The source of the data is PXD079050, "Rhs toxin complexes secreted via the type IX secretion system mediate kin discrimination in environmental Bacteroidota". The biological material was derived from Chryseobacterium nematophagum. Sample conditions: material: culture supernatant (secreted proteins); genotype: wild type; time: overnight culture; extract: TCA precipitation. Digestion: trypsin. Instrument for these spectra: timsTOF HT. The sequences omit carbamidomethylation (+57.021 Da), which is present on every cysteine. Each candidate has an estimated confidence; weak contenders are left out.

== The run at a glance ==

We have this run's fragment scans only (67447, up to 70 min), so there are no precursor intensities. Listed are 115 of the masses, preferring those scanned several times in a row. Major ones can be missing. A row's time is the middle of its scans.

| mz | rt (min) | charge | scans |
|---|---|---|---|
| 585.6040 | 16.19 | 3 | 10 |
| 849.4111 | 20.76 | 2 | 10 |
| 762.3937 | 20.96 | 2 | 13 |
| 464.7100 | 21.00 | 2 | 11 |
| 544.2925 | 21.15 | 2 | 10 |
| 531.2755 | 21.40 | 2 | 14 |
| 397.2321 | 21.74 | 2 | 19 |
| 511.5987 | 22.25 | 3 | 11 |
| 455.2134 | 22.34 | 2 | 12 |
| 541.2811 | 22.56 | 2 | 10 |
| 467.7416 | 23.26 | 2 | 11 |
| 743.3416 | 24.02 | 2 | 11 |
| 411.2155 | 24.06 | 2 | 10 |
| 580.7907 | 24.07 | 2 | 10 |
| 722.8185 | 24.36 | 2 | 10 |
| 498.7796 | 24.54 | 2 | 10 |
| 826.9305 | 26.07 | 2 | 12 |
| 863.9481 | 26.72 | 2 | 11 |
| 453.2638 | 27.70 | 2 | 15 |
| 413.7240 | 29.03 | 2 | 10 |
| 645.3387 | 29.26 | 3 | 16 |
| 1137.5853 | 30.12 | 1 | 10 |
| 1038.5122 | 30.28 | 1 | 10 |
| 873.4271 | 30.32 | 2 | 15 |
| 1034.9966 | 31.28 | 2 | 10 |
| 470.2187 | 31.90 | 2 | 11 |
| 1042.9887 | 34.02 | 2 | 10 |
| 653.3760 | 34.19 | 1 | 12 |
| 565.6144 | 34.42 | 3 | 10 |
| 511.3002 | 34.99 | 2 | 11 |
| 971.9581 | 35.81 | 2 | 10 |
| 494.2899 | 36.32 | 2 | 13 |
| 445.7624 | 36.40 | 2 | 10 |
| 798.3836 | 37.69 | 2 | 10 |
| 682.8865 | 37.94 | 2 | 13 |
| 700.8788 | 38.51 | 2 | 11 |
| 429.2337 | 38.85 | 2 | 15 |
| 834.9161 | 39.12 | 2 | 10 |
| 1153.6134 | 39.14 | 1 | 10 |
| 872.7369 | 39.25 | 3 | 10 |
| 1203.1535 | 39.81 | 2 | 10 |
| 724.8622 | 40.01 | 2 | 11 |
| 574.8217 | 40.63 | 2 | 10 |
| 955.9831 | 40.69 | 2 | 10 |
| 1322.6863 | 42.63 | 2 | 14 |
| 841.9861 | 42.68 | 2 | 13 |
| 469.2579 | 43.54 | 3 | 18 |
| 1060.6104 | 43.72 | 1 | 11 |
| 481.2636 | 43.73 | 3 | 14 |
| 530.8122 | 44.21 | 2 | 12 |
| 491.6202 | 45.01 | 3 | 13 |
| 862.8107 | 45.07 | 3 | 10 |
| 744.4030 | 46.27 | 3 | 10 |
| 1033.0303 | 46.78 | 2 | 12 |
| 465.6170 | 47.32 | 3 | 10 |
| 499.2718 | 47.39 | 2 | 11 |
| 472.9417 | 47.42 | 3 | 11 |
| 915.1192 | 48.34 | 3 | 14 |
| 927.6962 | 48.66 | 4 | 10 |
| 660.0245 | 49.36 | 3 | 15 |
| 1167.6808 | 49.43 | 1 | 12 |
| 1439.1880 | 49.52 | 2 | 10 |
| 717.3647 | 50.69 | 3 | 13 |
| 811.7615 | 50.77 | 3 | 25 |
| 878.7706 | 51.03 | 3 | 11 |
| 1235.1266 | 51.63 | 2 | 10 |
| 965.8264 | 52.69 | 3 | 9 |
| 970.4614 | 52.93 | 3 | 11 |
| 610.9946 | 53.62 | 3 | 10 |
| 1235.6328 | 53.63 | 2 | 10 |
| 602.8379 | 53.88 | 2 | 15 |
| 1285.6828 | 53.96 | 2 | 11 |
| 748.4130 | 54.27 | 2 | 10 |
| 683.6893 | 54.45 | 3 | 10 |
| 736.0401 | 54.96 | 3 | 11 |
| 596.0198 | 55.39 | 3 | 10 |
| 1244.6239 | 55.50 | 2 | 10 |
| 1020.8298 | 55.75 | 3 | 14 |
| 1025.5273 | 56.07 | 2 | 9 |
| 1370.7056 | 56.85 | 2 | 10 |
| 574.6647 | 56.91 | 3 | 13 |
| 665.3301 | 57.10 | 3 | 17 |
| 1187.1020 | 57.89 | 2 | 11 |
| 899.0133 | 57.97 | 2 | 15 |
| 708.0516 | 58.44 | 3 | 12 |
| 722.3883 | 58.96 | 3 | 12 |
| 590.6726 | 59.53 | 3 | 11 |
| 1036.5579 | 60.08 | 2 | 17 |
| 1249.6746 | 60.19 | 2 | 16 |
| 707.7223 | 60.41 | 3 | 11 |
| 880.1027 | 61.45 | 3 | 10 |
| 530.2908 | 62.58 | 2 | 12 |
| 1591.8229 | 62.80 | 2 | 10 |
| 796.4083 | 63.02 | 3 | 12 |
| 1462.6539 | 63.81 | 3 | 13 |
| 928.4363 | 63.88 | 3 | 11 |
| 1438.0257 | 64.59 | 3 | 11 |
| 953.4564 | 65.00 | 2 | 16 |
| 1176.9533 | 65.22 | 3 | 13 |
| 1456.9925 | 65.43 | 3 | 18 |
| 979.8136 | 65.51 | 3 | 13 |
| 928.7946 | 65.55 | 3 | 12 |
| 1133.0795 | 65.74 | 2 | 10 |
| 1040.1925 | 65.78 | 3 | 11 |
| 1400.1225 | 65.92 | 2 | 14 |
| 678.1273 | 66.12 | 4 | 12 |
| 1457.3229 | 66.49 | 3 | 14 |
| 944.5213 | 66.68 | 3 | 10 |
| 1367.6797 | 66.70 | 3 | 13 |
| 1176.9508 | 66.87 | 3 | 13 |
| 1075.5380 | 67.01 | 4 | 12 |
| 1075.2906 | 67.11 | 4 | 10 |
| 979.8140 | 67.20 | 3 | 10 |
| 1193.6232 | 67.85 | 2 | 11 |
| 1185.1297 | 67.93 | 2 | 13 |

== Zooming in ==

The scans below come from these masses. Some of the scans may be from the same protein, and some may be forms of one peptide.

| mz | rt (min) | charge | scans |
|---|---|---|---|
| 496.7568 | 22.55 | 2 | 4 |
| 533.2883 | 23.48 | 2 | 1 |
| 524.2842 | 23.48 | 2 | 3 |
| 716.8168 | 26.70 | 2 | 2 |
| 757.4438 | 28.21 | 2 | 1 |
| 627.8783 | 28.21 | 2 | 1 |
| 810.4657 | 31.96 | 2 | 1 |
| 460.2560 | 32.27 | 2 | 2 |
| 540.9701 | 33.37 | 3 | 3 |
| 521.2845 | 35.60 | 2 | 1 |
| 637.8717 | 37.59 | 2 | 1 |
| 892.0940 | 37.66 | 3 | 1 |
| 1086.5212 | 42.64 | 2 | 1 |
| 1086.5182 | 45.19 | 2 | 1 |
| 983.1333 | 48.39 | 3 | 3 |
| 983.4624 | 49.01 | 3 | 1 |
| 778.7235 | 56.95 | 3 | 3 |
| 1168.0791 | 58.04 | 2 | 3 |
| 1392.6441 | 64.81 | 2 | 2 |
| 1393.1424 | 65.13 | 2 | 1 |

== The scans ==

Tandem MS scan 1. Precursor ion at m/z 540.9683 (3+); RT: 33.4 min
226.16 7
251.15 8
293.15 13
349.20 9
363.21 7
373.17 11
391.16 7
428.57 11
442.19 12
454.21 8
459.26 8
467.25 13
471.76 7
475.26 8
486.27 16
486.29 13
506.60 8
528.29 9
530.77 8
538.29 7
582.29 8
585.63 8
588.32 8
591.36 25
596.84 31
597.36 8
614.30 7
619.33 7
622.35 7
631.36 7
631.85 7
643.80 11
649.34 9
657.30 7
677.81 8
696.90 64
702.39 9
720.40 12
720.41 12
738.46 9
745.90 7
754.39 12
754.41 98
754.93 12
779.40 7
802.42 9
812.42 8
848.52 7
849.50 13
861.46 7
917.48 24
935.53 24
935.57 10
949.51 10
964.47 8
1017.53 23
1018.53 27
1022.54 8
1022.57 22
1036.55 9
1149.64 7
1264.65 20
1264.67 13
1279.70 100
Peak annotations: y5 at 591.36; y6 +Q(deam) at 720.40; y8 +SK at 935.53; y9 +S at 1022.57; y11++ +GL at 596.84; y12 +S at 1279.70; y13++ +I at 696.90; y14++ +D at 754.41; y3-H2O at 363.21; y8-H2O++ at 459.26; y11-NH3++ at 588.32; y12-H2O++ at 631.36; y14-NH3++ at 745.90; int(LH) at 251.15; int(DISG) at 373.17; y12-H2O++ iso1 at 631.85
Best match: IDISGLSSKQ(deam)PLHPK
Probability correct: 99%
Also possible: n/a
Protein: RHS repeat protein (D1632_15390, A0A3M7L862)

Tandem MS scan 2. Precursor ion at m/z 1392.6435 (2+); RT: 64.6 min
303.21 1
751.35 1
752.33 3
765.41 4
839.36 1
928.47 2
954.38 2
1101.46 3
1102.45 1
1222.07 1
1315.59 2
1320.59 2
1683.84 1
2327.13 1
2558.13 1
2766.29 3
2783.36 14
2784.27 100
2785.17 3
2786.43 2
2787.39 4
Peak annotations: y3 +GVK at 303.21; y7 at 765.41; y8 +Y at 928.47; y15 at 1683.84; y20 at 2327.13; b7 at 752.33; b8 +S at 839.36; b9 +D at 954.38; b10 +F at 1101.46; precursor at 2784.27
Best match: GVADDFFSDFPQ(deam)SSNQLYGYLEGVK
Probability correct: 30%
Also possible: GVADDFFSDFPQSSNQ(deam)LYGYLEGVK (30%); GVADDFFSDFPQSSN(deam)QLYGYLEGVK (25%); something else (15%)
Protein: RHS repeat protein (D1632_15390, A0A3M7L862)

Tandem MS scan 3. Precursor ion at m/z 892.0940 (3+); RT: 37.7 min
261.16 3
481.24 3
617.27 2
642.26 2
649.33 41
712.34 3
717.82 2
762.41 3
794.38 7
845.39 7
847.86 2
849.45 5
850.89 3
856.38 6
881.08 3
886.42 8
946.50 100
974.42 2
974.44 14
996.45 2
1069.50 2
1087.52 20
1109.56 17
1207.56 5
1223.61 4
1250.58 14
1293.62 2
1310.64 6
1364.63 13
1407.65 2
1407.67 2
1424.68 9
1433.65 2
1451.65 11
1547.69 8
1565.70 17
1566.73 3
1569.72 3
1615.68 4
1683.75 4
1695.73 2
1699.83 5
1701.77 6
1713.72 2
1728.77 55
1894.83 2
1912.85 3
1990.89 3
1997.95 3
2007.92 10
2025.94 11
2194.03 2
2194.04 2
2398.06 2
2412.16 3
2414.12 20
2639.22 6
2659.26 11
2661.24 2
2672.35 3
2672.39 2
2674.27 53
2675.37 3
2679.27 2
Peak annotations: y3 +GGK at 261.16; y5 +GY at 481.24; y7 +PA at 649.33; y8 +L at 762.41; y9 +S at 849.45; y10 +P at 946.50; y11 +Y at 1109.56; y12 +N at 1223.61; y13 +S at 1310.64; y14 +N at 1424.68; y15++ +Y at 794.38; b7 at 845.39; b8 +E at 974.44; b9 +I at 1087.52; b10 +Y at 1250.58; b11 +N at 1364.63; b12 +S at 1451.65; b13 +N at 1565.70; b14 +Y at 1728.77; b16 +PS at 1912.85; b17 +L at 2025.94; b19 +PA at 2194.03; b21 +GY at 2414.12; b21++ at 1207.56; y13-NH3 at 1293.62; y14-NH3 at 1407.65; b12-H2O at 1433.65; b12-NH3++ at 717.82; b13-H2O at 1547.69; b14-NH3++ at 856.38; b16-H2O at 1894.83; b17-H2O at 2007.92; a17 at 1997.95; precursor-NH3+++ at 886.42; precursor at 2674.27
Best match: TCNKNNIEIYNSNYPSLPAGYGGK
Probability correct: 99%
Also possible: n/a
Protein: RHS repeat protein (D1632_15390, A0A3M7L862)

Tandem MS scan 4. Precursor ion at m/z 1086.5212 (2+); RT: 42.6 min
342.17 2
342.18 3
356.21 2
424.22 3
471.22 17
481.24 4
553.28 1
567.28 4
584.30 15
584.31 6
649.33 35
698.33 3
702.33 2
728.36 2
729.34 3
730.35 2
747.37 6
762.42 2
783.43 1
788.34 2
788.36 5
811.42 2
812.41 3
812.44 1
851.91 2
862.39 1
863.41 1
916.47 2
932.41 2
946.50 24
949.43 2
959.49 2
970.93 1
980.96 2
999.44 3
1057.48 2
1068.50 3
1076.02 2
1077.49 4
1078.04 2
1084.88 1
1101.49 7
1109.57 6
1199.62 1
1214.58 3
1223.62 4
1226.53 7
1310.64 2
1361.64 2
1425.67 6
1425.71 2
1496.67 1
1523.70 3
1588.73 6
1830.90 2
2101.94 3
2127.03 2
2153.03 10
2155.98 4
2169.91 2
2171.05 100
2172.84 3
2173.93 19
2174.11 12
Compared with scan 3, the neutral mass is about 502.23 Da lighter. Shared peaks include scan 3's y5, y7, y8, y10, y11, y12 and y13. Moved by the same mass: scan 3's b11 to 862.39 (b7 here), b12 to 949.43 (b8 here), b14 to 1226.53 (b10 here), b17 to 1523.70 (b13 here).
Peak annotations: y4 at 424.22; y5 +G at 481.24; y7 +PA at 649.33; y8 +L at 762.42; y10 +PS at 946.50; y11 +Y at 1109.57; y12 +N at 1223.62; y13 +S at 1310.64; y14 +N(deam) at 1425.67; y15 +Y at 1588.73; b3 +NNI at 342.18; b4 +E at 471.22; b5 +I at 584.30; b6 +Y at 747.37; b7 +N(deam) at 862.39; b8 +S at 949.43; b10 +NY at 1226.53; b13 +PSL at 1523.70; b5-NH3 at 567.28; b6-NH3 at 730.35; b8-NH3 at 932.41
Best match: NNIEIYN(deam)SNYPSLPAGYGGK
Probability correct: 99%
Also possible: n/a
Protein: RHS repeat protein (D1632_15390, A0A3M7L862)

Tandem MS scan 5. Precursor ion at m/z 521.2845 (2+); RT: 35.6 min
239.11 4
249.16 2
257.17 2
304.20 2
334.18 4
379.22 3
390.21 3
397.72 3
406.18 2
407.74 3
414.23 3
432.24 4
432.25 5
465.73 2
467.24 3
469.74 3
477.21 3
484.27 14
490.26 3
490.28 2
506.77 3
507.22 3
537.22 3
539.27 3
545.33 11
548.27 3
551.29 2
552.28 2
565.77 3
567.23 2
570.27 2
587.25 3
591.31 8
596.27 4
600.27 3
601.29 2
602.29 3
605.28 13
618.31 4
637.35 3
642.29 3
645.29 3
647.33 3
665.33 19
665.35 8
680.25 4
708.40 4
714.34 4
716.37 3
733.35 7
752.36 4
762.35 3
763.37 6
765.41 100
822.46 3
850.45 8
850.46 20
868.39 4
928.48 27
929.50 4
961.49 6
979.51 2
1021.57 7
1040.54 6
Peak annotations: y4 at 432.25; y5 +L at 545.33; y6 +Y at 708.40; y7 +G at 765.41; y8 +Y at 928.48; b3 +LYG at 334.18; y4-H2O at 414.23; a2 at 249.16
Best match: LYGYLEGVK
Probability correct: 99%
Also possible: n/a
Protein: RHS repeat protein (D1632_15390, A0A3M7L862)

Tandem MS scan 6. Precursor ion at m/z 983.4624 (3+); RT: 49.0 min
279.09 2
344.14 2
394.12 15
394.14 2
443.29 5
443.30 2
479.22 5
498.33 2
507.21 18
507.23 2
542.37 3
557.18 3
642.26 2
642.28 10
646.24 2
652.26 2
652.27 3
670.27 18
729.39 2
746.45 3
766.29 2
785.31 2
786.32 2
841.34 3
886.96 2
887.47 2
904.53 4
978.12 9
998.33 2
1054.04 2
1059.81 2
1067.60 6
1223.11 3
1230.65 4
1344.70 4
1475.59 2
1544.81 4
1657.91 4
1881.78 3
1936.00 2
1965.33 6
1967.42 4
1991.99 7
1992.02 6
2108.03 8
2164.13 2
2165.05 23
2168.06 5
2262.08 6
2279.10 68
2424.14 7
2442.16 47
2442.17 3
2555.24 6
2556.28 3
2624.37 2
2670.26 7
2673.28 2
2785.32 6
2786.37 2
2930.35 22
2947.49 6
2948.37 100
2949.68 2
Peak annotations: y4 at 443.29; y5 +V at 542.37; y7 +GF at 746.45; y9 +GT at 904.53; y10 +Y at 1067.60; y11 +Y at 1230.65; y12 +N at 1344.70; y13++ +L at 729.39; y14 +S at 1544.81; y15 +I at 1657.91; y16++ +D at 886.96; y17 +Y at 1936.00; y19 +N(deam)G at 2108.03; y20 +G at 2165.05; y21 +N at 2279.10; y22 +Y at 2442.16; y23 +L at 2555.24; y24 +D at 2670.26; y25 +D at 2785.32; b2 +YD at 279.09; b3 +D at 394.12; b4 +L at 507.21; b5 +Y at 670.27; b7 +NG at 841.34; b16 at 1881.78; y21-NH3 at 2262.08; y22-H2O at 2424.14; b5-H2O at 652.26; b6-H2O at 766.29; a4 at 479.22; a5 at 642.28; precursor at 2948.37; int(DDL) at 344.14
Best match: YDDLYNGN(deam)GYDISLNYYGTGFVPAKK
Probability correct: 95%
Also possible: n/a
Protein: RHS repeat protein (D1632_15390, A0A3M7L862)

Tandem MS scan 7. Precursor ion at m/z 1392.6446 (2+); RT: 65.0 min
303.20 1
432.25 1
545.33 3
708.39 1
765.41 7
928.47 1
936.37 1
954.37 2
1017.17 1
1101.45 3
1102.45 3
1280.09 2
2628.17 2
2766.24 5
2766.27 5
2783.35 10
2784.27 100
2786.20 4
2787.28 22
Peak annotations: y3 +GVK at 303.20; y4 +E at 432.25; y5 +L at 545.33; y6 +Y at 708.39; y7 +G at 765.41; y8 +Y at 928.47; y23 at 2628.17; b9 at 954.37; b10 +F at 1101.45; b9-H2O at 936.37; precursor at 2784.27; b10 iso1 at 1102.45
Best match: GVADDFFSDFPQSSNQ(deam)LYGYLEGVK
Probability correct: 25%
Also possible: GVADDFFSDFPQSSNQLYGYLEGVK as its M+1 isotope (20%); GVADDFFSDFPQ(deam)SSNQLYGYLEGVK (20%); GVADDFFSDFPQSSN(deam)QLYGYLEGVK (20%); something else (15%)
Protein: RHS repeat protein (D1632_15390, A0A3M7L862)

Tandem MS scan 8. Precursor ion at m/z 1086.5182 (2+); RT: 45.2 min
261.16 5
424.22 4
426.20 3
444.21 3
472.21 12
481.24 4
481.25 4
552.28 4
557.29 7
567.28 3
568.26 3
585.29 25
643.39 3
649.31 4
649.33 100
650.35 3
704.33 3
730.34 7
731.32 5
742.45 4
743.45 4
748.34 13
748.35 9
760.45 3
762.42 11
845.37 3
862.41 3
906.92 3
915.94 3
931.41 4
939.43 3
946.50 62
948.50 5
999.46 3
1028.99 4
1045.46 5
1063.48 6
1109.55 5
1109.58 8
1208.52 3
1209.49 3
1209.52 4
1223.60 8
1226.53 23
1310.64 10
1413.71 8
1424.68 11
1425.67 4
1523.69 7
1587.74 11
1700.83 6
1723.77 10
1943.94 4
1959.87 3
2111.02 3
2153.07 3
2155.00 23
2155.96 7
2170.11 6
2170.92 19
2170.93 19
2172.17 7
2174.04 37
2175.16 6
Peak annotations: y3 +GGK at 261.16; y4 +Y at 424.22; y5 +G at 481.24; y6 +A at 552.28; y7 +P at 649.33; y8 +L at 762.42; y10 +PS at 946.50; y11 +Y at 1109.58; y12 +N at 1223.60; y13 +S at 1310.64; y14 +N at 1424.68; y15 +Y at 1587.74; y16 +I at 1700.83; y19++ +NIE at 1028.99; b4 at 472.21; b5 +I at 585.29; b6 +Y at 748.35; b7 +N at 862.41; b9 +SN at 1063.48; b10 +Y at 1226.53; b13 +PSL at 1523.69; y14-NH3++ at 704.33; y17-NH3++ at 906.92; b5-H2O at 567.28; b5-NH3 at 568.26; b6-H2O at 730.34; b6-NH3 at 731.32; b7-NH3 at 845.37; b8-H2O at 931.41; b9-H2O at 1045.46; b10-H2O at 1208.52; b10-NH3 at 1209.52; a4 at 444.21; a5 at 557.29
Best match: N(deam)NIEIYNSNYPSLPAGYGGK
Probability correct: 50%
Also possible: NN(deam)IEIYNSNYPSLPAGYGGK (45%)
Protein: RHS repeat protein (D1632_15390, A0A3M7L862)

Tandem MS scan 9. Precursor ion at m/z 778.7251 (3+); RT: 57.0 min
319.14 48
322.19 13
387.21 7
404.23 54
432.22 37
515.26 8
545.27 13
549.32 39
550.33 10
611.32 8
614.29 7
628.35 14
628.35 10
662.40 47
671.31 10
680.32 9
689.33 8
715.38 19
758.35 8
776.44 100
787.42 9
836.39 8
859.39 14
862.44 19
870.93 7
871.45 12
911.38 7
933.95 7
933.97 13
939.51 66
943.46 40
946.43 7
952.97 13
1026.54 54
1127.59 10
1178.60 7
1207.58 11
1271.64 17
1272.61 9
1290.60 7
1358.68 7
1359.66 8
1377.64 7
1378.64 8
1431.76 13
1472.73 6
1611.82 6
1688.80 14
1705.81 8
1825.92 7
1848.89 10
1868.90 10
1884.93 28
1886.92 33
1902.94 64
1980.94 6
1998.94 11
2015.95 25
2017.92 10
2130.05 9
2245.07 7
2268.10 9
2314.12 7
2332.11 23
Peak annotations: y2 +FR at 322.19; y4 +NL at 549.32; y5 +I at 662.40; y6 +N at 776.44; y7 +Y at 939.51; y8 +S at 1026.54; y9 +T at 1127.59; y11 +GS at 1271.64; y12 +S at 1358.68; y13 +N at 1472.73; y17 at 1902.94; y19 +NI at 2130.05; b3 +FGN at 319.14; b4 +I at 432.22; b6 +PV at 628.35; b7 +S at 715.38; b8 +F at 862.44; b12 at 1207.58; y12-NH3++ at 671.31; y15-H2O at 1688.80; y17-H2O at 1884.93; y17-NH3++ at 943.46; b6-NH3 at 611.32; b13-H2O at 1290.60; b14-H2O at 1377.64; b14-NH3 at 1378.64; a4 at 404.23; int(PVSFN) at 545.27
Best match: FGNIPVSFNSGSTSYNINLFR
Probability correct: 99%
Also possible: n/a
Protein: RHS repeat protein (D1632_15390, A0A3M7L862)

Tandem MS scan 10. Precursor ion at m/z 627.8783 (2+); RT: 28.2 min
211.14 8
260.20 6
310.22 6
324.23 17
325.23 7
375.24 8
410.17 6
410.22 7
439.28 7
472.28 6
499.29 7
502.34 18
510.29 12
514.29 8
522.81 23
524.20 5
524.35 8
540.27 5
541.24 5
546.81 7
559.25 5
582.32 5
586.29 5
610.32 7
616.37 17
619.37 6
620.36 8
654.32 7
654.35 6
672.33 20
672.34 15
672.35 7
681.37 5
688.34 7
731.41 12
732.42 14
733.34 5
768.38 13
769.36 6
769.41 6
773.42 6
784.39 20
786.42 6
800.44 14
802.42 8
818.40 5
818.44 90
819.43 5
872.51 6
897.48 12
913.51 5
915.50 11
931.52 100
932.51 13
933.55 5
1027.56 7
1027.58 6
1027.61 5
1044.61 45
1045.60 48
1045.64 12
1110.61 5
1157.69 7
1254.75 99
Peak annotations: y2 +LK at 260.20; y4 +KN at 502.34; y5 +N at 616.37; y6 +D at 731.41; y7 +S at 818.44; y8 +I at 931.52; y9 +I at 1044.61; y9++ at 522.81; y10 +I at 1157.69; b2 +PI at 211.14; b3 +I at 324.23; b5 +IS at 524.35; y7-H2O at 800.44; y8-H2O at 913.51; y9-NH3 at 1027.58; y9-NH3++ at 514.29; precursor-NH3++ at 619.37; precursor at 1254.75; y9 iso1 at 1045.60
Best match: PIIISDNKNLK
Probability correct: 99%
Also possible: n/a
Protein: RHS repeat protein (D1632_15390, A0A3M7L862)

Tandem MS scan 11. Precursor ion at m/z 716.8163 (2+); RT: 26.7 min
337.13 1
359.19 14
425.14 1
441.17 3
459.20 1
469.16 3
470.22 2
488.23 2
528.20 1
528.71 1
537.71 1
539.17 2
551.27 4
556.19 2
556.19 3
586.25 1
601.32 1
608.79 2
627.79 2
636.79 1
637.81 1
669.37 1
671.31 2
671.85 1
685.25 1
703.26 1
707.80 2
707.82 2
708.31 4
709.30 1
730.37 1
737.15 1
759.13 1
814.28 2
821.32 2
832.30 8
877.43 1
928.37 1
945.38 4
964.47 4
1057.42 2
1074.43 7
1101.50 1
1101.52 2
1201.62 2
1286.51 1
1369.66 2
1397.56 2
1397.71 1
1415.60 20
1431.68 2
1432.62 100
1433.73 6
Peak annotations: y3 +PDK at 359.19; y4 +E at 488.23; y5 +L at 601.32; y6 +E at 730.37; y7 +F at 877.43; y8 +S at 964.47; y9 +H at 1101.52; y9++ at 551.27; y11++ +GN at 636.79; b4 at 469.16; b5 +S at 556.19; b6 +F at 703.26; b7 +E at 832.30; b8 +L at 945.38; b9 +E at 1074.43; b9++ at 537.71; b10++ +P at 586.25; b11 +D at 1286.51; y4-H2O at 470.22; y11-H2O++ at 627.79; b5-NH3 at 539.17; b6-H2O at 685.25; b7-H2O at 814.28; b8-NH3 at 928.37; b9-NH3 at 1057.42; b9-H2O++ at 528.71; a4 at 441.17; a5 at 528.20; precursor-H2O++ at 707.80; precursor-NH3++ at 708.31; precursor at 1432.62
Best match: CGNHSFELEPDK
Probability correct: 99%
Also possible: n/a
Protein: RHS repeat protein (D1632_15390, A0A3M7L862)

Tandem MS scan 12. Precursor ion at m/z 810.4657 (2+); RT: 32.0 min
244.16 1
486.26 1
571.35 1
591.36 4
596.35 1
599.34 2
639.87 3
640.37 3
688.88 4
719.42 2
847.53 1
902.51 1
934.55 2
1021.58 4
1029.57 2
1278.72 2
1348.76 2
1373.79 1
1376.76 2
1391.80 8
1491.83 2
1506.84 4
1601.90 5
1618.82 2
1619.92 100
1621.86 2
Relative to scan 1, this peptide measures about 0.97 Da lighter. Recurring here: scan 1's y5. Moved by the same mass, divided by the ion's charge: scan 1's y6 to 719.42, y8 to 934.55, y9 to 1021.58, y11++ to 596.35, y12 to 1278.72.
Peak annotations: y2 +PK at 244.16; y5 +PLH at 591.36; y6 +Q at 719.42; y7 +K at 847.53; y8 +S at 934.55; y9 +S at 1021.58; y11++ +GL at 596.35; y12 +S at 1278.72; y12++ at 639.87; y13 +I at 1391.80; y14 +D at 1506.84; b5 at 486.26; b6 +L at 599.34; b10 at 1029.57; b13 +PLH at 1376.76; b13++ at 688.88; y13-H2O at 1373.79; a6 at 571.35; a13 at 1348.76; precursor at 1619.92; y12++ iso1 at 640.37
Best match: IDISGLSSKQPLHPK
Probability correct: 99%
Also possible: n/a
Protein: RHS repeat protein (D1632_15390, A0A3M7L862)

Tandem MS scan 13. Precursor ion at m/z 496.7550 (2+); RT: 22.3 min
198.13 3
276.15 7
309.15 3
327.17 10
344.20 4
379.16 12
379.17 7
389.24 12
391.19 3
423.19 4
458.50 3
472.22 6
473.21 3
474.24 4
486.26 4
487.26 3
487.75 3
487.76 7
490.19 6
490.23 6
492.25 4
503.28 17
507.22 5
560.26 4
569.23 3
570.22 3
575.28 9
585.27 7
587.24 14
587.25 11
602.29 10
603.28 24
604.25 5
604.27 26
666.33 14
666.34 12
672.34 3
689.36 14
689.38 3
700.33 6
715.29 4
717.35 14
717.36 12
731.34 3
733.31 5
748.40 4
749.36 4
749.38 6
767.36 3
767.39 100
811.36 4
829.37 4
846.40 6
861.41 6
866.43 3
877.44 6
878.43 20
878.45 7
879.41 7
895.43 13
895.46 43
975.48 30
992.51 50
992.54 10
Peak annotations: y2 +EK at 276.15; y3 +I at 389.24; y4 +N at 503.28; y5 +Y at 666.34; y6 +T at 767.39; y7 +Q at 895.46; b3 +PQT at 327.17; b4 +Y at 490.23; b5 +N at 604.27; b6 +I at 717.35; b7 +E at 846.40; y6-H2O at 749.38; y7-H2O at 877.44; y7-NH3 at 878.43; b3-H2O at 309.15; b4-H2O at 472.22; b5-NH3 at 587.25; b6-NH3 at 700.33; b7-NH3 at 829.37; a2 at 198.13; a6 at 689.36; int(TYN) at 379.16; int(YNI) at 391.19; int(TYNI) at 492.25; int(QTYN) at 507.22
Best match: PQTYNIEK
Probability correct: 99%
Also possible: n/a
Protein: RHS repeat protein (D1632_15390, A0A3M7L862)

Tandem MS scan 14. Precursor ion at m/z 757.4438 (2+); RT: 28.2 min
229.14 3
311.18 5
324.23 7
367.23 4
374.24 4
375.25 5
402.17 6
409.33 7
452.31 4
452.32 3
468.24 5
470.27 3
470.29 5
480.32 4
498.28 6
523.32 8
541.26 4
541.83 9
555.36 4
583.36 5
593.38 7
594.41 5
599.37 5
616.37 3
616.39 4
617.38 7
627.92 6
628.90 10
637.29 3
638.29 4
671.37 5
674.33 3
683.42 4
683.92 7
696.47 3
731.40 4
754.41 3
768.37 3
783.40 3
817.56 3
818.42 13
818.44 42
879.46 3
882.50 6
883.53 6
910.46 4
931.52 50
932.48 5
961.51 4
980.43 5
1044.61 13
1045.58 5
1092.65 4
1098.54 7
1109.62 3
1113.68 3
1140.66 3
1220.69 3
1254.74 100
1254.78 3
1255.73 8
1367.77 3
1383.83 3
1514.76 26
Compared with scan 10, this peptide measures about 259.13 Da heavier. Recurring here: that scan's y5, y6, y7, y8 and y9. Moved by the same mass: scan 10's b2 to 470.27 (b4 here), b3 to 583.36 (b5 here).
Peak annotations: y3 +NLK at 374.24; y5 +NK at 616.39; y6 +D at 731.40; y7 +S at 818.44; y8 +I at 931.52; y9 +I at 1044.61; y11 +PI at 1254.74; b4 at 470.27; b5 +I at 583.36; b10 at 1140.66; b12 +NL at 1367.77; y12-NH3++ at 683.42; int(PII) at 324.23; int(KPII) at 452.32
Best match: MKPIIISDNKNLK
Probability correct: 99%
Also possible: n/a
Protein: RHS repeat protein (D1632_15390, A0A3M7L862)

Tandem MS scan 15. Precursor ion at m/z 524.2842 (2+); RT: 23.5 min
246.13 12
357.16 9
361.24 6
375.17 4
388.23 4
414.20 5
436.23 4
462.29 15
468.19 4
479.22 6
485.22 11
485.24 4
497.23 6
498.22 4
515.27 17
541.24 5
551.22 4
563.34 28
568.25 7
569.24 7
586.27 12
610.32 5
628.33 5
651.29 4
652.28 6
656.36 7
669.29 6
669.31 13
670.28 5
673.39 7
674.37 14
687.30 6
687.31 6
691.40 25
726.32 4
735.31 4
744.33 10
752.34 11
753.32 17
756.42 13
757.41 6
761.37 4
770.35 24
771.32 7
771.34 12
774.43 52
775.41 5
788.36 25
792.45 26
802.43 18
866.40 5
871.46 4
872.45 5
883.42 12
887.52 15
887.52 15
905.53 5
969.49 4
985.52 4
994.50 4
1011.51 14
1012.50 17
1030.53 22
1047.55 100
Peak annotations: y3 +TIK at 361.24; y4 +T at 462.29; y5 +T at 563.34; y6 +Q at 691.40; y7 +T(-h2o) at 774.43; y8 +L at 887.52; b3 +CLT(-h2o) at 357.16; b4 +Q at 485.22; b5 +T at 586.27; b6 +T at 687.31; b7 +T at 788.36; y6-H2O at 673.39; y6-NH3 at 674.37; y7-H2O at 756.42; y7-NH3 at 757.41; b4-NH3 at 468.19; b5-H2O at 568.25; b5-NH3 at 569.24; b6-H2O at 669.31; b6-NH3 at 670.28; b7-H2O at 770.35; b7-NH3 at 771.34; a2 at 246.13; precursor-H2O++ at 515.27; precursor at 1047.55; int(T(-h2o)QTT) at 414.20
Best match: CLT(-h2o)QTTTIK
Probability correct: 90%
Also possible: n/a
Protein: RHS repeat protein (D1632_15390, A0A3M7L862)

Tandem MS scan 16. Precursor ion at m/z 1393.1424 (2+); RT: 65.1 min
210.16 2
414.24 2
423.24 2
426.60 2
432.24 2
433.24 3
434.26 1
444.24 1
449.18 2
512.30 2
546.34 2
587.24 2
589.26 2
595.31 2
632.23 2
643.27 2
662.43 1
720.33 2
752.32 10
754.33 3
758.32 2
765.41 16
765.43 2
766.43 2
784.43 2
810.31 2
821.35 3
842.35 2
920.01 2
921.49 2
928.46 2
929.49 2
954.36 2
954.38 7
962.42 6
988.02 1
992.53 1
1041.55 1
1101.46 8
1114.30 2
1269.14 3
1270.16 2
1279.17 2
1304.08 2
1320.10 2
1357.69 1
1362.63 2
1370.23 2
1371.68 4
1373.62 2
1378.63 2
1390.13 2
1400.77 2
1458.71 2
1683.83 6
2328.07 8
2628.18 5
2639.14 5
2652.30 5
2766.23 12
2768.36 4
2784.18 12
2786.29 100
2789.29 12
Peak annotations: y4 at 432.24; y7 +GYL at 765.41; y8 +Y at 928.46; y9 +L at 1041.55; y12 +SN(deam)Q at 1371.68; y13 +S at 1458.71; y15 +PQ at 1683.83; y23 at 2628.18; b7 at 752.32; b9 +SD at 954.38; b10 +F at 1101.46; y4-H2O at 414.24; b6-H2O at 587.24; b8-H2O at 821.35; int(PQSSN(deam)Q) at 643.27
Best match: GVADDFFSDFPQSSN(deam)QLYGYLEGVK as its M+1 isotope
Probability correct: 90%
Also possible: n/a
Protein: RHS repeat protein (D1632_15390, A0A3M7L862)

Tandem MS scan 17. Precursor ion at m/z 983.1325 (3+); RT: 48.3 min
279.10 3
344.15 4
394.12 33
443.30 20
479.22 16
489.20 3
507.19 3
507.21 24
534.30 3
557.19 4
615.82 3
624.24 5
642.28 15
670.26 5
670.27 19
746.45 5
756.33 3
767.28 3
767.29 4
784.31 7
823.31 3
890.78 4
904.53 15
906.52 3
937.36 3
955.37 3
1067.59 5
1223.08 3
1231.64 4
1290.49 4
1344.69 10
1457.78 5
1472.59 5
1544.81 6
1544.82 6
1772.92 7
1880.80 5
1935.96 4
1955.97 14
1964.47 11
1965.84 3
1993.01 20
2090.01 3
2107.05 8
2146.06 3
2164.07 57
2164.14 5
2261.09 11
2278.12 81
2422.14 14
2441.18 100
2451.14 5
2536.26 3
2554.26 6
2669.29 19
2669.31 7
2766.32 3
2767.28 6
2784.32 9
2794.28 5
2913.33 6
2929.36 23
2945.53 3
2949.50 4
Relative to scan 6, the neutral mass is about 0.99 Da lighter. The peaks in common include scan 6's b4, b5, y4, y7, y9, y10, y12 and y14. Moved by the same mass: that scan's b16 to 1880.80, y19 to 2107.05, y20 to 2164.07, y21 to 2278.12, y22 to 2441.18.
Peak annotations: y4 at 443.30; y7 +GFV at 746.45; y9 +GT at 904.53; y10 +Y at 1067.59; y10++ at 534.30; y11++ +Y at 615.82; y12 +N at 1344.69; y13 +L at 1457.78; y14 +S at 1544.81; y16 +DI at 1772.92; y18 +GY at 1993.01; y19 +N at 2107.05; y20 +G at 2164.07; y21 +N at 2278.12; y22 +Y at 2441.18; y23 +L at 2554.26; y24 +D at 2669.29; y25 +D at 2784.32; b2 +YD at 279.10; b3 +D at 394.12; b4 +L at 507.21; b5 +Y at 670.27; b6 +N at 784.31; b11 at 1290.49; b16 at 1880.80; y19-NH3 at 2090.01; y20-H2O at 2146.06; y21-NH3 at 2261.09; y23-H2O at 2536.26; y25-H2O at 2766.32; y25-NH3 at 2767.28; b4-H2O at 489.20; b6-NH3 at 767.29; b13-H2O at 1472.59; a4 at 479.22; a5 at 642.28; int(DDL) at 344.15
Best match: YDDLYNGNGYDISLNYYGTGFVPAKK
Probability correct: 99%
Also possible: n/a
Protein: RHS repeat protein (D1632_15390, A0A3M7L862)

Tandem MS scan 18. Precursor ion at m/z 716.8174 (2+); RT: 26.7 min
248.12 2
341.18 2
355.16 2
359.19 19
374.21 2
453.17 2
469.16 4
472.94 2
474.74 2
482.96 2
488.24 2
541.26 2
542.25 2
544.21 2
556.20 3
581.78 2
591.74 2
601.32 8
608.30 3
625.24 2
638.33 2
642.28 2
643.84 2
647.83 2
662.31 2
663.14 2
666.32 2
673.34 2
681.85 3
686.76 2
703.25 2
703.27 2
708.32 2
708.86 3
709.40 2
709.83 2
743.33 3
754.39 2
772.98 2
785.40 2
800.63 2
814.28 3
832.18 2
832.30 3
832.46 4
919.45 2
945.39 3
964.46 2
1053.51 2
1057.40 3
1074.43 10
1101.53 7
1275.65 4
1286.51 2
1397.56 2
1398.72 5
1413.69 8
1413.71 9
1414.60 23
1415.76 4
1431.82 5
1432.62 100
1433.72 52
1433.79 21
The same precursor as scan 11 and at about the same time. Shared peaks include that scan's b8, b9, b11, y3, y4, y5, y8 and y9.
Peak annotations: y3 +PDK at 359.19; y4 +E at 488.24; y5 +L at 601.32; y8 +SFE at 964.46; y9 +H at 1101.53; b4 at 469.16; b5 +S at 556.20; b6 +F at 703.25; b7 +E at 832.30; b8 +L at 945.39; b9 +E at 1074.43; b11 +PD at 1286.51; y3-H2O at 341.18; y9-H2O++ at 542.25; b7-H2O at 814.28; b9-NH3 at 1057.40; precursor at 1432.62
Best match: CGNHSFELEPDK
Probability correct: 99%
Also possible: n/a
Protein: RHS repeat protein (D1632_15390, A0A3M7L862)

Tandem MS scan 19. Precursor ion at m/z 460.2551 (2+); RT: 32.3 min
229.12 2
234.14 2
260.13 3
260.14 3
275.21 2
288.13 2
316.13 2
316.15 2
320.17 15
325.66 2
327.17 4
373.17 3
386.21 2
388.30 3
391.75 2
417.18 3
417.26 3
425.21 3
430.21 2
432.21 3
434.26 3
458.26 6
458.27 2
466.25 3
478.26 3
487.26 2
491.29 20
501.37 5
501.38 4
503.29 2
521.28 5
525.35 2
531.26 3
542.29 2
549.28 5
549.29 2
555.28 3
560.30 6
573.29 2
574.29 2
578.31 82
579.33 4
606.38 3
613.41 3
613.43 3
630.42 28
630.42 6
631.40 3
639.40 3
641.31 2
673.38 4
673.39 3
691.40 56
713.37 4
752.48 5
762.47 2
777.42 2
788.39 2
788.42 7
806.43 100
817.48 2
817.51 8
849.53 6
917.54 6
Peak annotations: y2 +SK at 234.14; y4 +LS at 434.26; y5 +G at 491.29; y6 +S at 578.31; y7 +I at 691.40; y8 +D at 806.43; b2 +ID at 229.12; y6-H2O at 560.30; y7-H2O at 673.39; y8-H2O at 788.42; int(DIS) at 316.15; int(DISG) at 373.17
Best match: IDISGLSSK
Probability correct: 99%
Also possible: n/a
Protein: RHS repeat protein (D1632_15390, A0A3M7L862)

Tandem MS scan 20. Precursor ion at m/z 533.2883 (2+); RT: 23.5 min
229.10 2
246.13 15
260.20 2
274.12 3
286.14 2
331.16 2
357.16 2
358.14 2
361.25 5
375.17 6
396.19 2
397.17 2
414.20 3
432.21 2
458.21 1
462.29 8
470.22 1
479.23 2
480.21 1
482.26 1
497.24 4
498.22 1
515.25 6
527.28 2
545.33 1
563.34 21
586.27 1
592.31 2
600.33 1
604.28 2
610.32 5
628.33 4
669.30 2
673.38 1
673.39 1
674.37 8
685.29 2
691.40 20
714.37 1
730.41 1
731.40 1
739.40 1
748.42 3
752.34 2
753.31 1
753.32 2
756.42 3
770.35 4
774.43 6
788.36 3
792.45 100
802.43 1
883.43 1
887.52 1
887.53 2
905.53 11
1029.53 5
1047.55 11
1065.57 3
Relative to scan 15, this peptide measures about 18.01 Da heavier. Shared peaks include scan 15's y3, y4, y5 and y6. Shifted by that mass: scan 15's b3 to 375.17, b5 to 604.28, y7 to 792.45, y8 to 905.53.
Peak annotations: y2 +IK at 260.20; y3 +T at 361.25; y4 +T at 462.29; y5 +T at 563.34; y6 +Q at 691.40; y7 +T at 792.45; y8 +L at 905.53; b2 +CL at 274.12; b3 +T at 375.17; b5 +QT at 604.28; y5-H2O at 545.33; y6-H2O at 673.39; y6-NH3 at 674.37; y7-H2O at 774.43; y8-H2O at 887.52; b3-H2O at 357.16; b5-H2O at 586.27; b7-H2O at 788.36; a2 at 246.13; precursor at 1065.57; int(TQT) at 331.16; int(TQTT) at 432.21
Best match: CLTQTTTIK
Probability correct: 99%
Also possible: n/a
Protein: RHS repeat protein (D1632_15390, A0A3M7L862)

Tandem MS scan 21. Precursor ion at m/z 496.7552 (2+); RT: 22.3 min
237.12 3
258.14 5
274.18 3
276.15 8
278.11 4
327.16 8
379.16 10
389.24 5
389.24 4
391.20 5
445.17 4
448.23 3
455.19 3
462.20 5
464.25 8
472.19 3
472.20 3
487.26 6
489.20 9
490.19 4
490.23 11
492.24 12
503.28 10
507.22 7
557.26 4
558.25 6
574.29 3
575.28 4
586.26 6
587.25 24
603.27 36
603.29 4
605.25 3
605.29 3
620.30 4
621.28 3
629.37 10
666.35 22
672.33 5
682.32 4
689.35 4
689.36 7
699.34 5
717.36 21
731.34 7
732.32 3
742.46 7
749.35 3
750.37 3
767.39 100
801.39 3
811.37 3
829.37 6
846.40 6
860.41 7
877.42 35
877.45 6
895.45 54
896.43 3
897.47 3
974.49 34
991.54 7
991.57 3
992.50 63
Same precursor as scan 13 and at about the same time. Recurring here: scan 13's b6, b7, y2, y3, y4, y5, y6 and y7.
Peak annotations: y2 +EK at 276.15; y3 +I at 389.24; y4 +N at 503.28; y5 +Y at 666.35; y6 +T at 767.39; y7 +Q at 895.45; y7++ at 448.23; b3 +PQT at 327.16; b4 +Y at 490.23; b6 +NI at 717.36; b7 +E at 846.40; y2-H2O at 258.14; y6-NH3 at 750.37; y7-H2O at 877.45; b5-H2O at 586.26; b5-NH3 at 587.25; b6-H2O at 699.34; b7-NH3 at 829.37; a6 at 689.36; precursor at 992.50; int(YN) at 278.11; int(TYN) at 379.16; int(YNI) at 391.20; int(TYNI) at 492.24; int(QTYN) at 507.22
Best match: PQTYNIEK
Probability correct: 99%
Also possible: n/a
Protein: RHS repeat protein (D1632_15390, A0A3M7L862)

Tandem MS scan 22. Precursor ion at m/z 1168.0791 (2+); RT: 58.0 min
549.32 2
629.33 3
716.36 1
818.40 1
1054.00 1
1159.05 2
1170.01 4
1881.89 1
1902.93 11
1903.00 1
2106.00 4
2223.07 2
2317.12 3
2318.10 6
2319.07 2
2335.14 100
Against scan 9, this peptide measures about 0.99 Da heavier. The peaks in common include scan 9's y4 and y17. Shifted by that mass: that scan's b6 to 629.33, b7 to 716.36.
Peak annotations: y4 at 549.32; y17 at 1902.93; b6 at 629.33; b7 +S at 716.36; precursor-H2O++ at 1159.05; precursor at 2335.14
Best match: FGN(deam)IPVSFNSGSTSYNINLFR
Probability correct: 55%
Also possible: something else (45%)
Protein: RHS repeat protein (D1632_15390, A0A3M7L862), if the peptide is right

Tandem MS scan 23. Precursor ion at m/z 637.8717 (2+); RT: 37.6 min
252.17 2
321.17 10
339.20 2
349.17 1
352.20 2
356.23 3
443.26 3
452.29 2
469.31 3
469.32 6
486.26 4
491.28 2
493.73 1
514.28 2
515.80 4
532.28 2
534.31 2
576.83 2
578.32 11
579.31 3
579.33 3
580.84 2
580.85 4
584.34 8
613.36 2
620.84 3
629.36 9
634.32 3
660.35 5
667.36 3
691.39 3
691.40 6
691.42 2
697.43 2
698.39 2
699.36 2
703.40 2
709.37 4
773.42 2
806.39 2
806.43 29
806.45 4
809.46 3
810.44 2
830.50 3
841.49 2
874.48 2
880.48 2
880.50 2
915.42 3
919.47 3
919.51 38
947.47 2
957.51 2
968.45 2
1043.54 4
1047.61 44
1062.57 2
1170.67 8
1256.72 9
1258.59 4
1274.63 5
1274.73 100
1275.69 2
Against scan 19, this peptide measures about 355.23 Da heavier. The peaks in common include scan 19's y5, y6, y7 and y8.
Peak annotations: y3 +SSK at 321.17; y5 +GL at 491.28; y6 +S at 578.32; y7 +I at 691.40; y8 +D at 806.43; y9 +I at 919.51; y10 +K at 1047.61; y11++ +L at 580.85; b3 +NLK at 356.23; b4 +I at 469.32; b5 +D at 584.34; b6 +I at 697.43; b8 +SG at 841.49; y10-NH3++ at 515.80; b3-NH3 at 339.20; b4-NH3 at 452.29; precursor-NH3++ at 629.36; precursor at 1274.73
Best match: NLKIDISGLSSK
Probability correct: 99%
Also possible: n/a
Protein: RHS repeat protein (D1632_15390, A0A3M7L862)

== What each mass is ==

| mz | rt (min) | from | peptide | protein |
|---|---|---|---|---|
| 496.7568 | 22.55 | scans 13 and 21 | PQTYNIEK | RHS repeat protein (A0A3M7L862) |
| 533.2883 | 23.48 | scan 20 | CLTQTTTIK | RHS repeat protein (A0A3M7L862) |
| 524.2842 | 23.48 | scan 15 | CLT(-h2o)QTTTIK | RHS repeat protein (A0A3M7L862) |
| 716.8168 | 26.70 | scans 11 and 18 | CGNHSFELEPDK | RHS repeat protein (A0A3M7L862) |
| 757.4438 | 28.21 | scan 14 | MKPIIISDNKNLK | RHS repeat protein (A0A3M7L862) |
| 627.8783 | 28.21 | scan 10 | PIIISDNKNLK | RHS repeat protein (A0A3M7L862) |
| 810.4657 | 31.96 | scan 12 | IDISGLSSKQPLHPK | RHS repeat protein (A0A3M7L862) |
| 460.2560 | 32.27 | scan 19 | IDISGLSSK | RHS repeat protein (A0A3M7L862) |
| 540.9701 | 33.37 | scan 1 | IDISGLSSKQ(deam)PLHPK | RHS repeat protein (A0A3M7L862) |
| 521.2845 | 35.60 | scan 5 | LYGYLEGVK | RHS repeat protein (A0A3M7L862) |
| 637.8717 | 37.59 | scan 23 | NLKIDISGLSSK | RHS repeat protein (A0A3M7L862) |
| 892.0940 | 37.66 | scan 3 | TCNKNNIEIYNSNYPSLPAGYGGK | RHS repeat protein (A0A3M7L862) |
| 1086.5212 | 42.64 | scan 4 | NNIEIYN(deam)SNYPSLPAGYGGK | RHS repeat protein (A0A3M7L862) |
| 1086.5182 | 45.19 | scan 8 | N(deam)NIEIYNSNYPSLPAGYGGK (site uncertain) | RHS repeat protein (A0A3M7L862) |
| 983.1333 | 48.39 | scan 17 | YDDLYNGNGYDISLNYYGTGFVPAKK | RHS repeat protein (A0A3M7L862) |
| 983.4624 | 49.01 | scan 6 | YDDLYNGN(deam)GYDISLNYYGTGFVPAKK | RHS repeat protein (A0A3M7L862) |
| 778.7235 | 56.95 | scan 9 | FGNIPVSFNSGSTSYNINLFR | RHS repeat protein (A0A3M7L862) |
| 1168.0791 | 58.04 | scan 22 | FGN(deam)IPVSFNSGSTSYNINLFR (uncertain) | RHS repeat protein (A0A3M7L862), if the peptide is right |
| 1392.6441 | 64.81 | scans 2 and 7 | GVADDFFSDFPQ(deam)SSNQLYGYLEGVK (site uncertain) | RHS repeat protein (A0A3M7L862) |
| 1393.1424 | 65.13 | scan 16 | GVADDFFSDFPQSSN(deam)QLYGYLEGVK as its M+1 isotope | RHS repeat protein (A0A3M7L862) |

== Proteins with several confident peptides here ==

- Scans 1, 2, 3, 4, 5, 6, 7, 8, 9, 10, 11, 12, 13, 14, 15, 16, 17, 18, 19, 20, 21 and 23: 14 peptides of RHS repeat protein (D1632_15390, A0A3M7L862). These scans cover residues 33-87, 109-157, 161-172, 190-217 and 224-232 of its 1014 residues. Scan 22 may belong here too.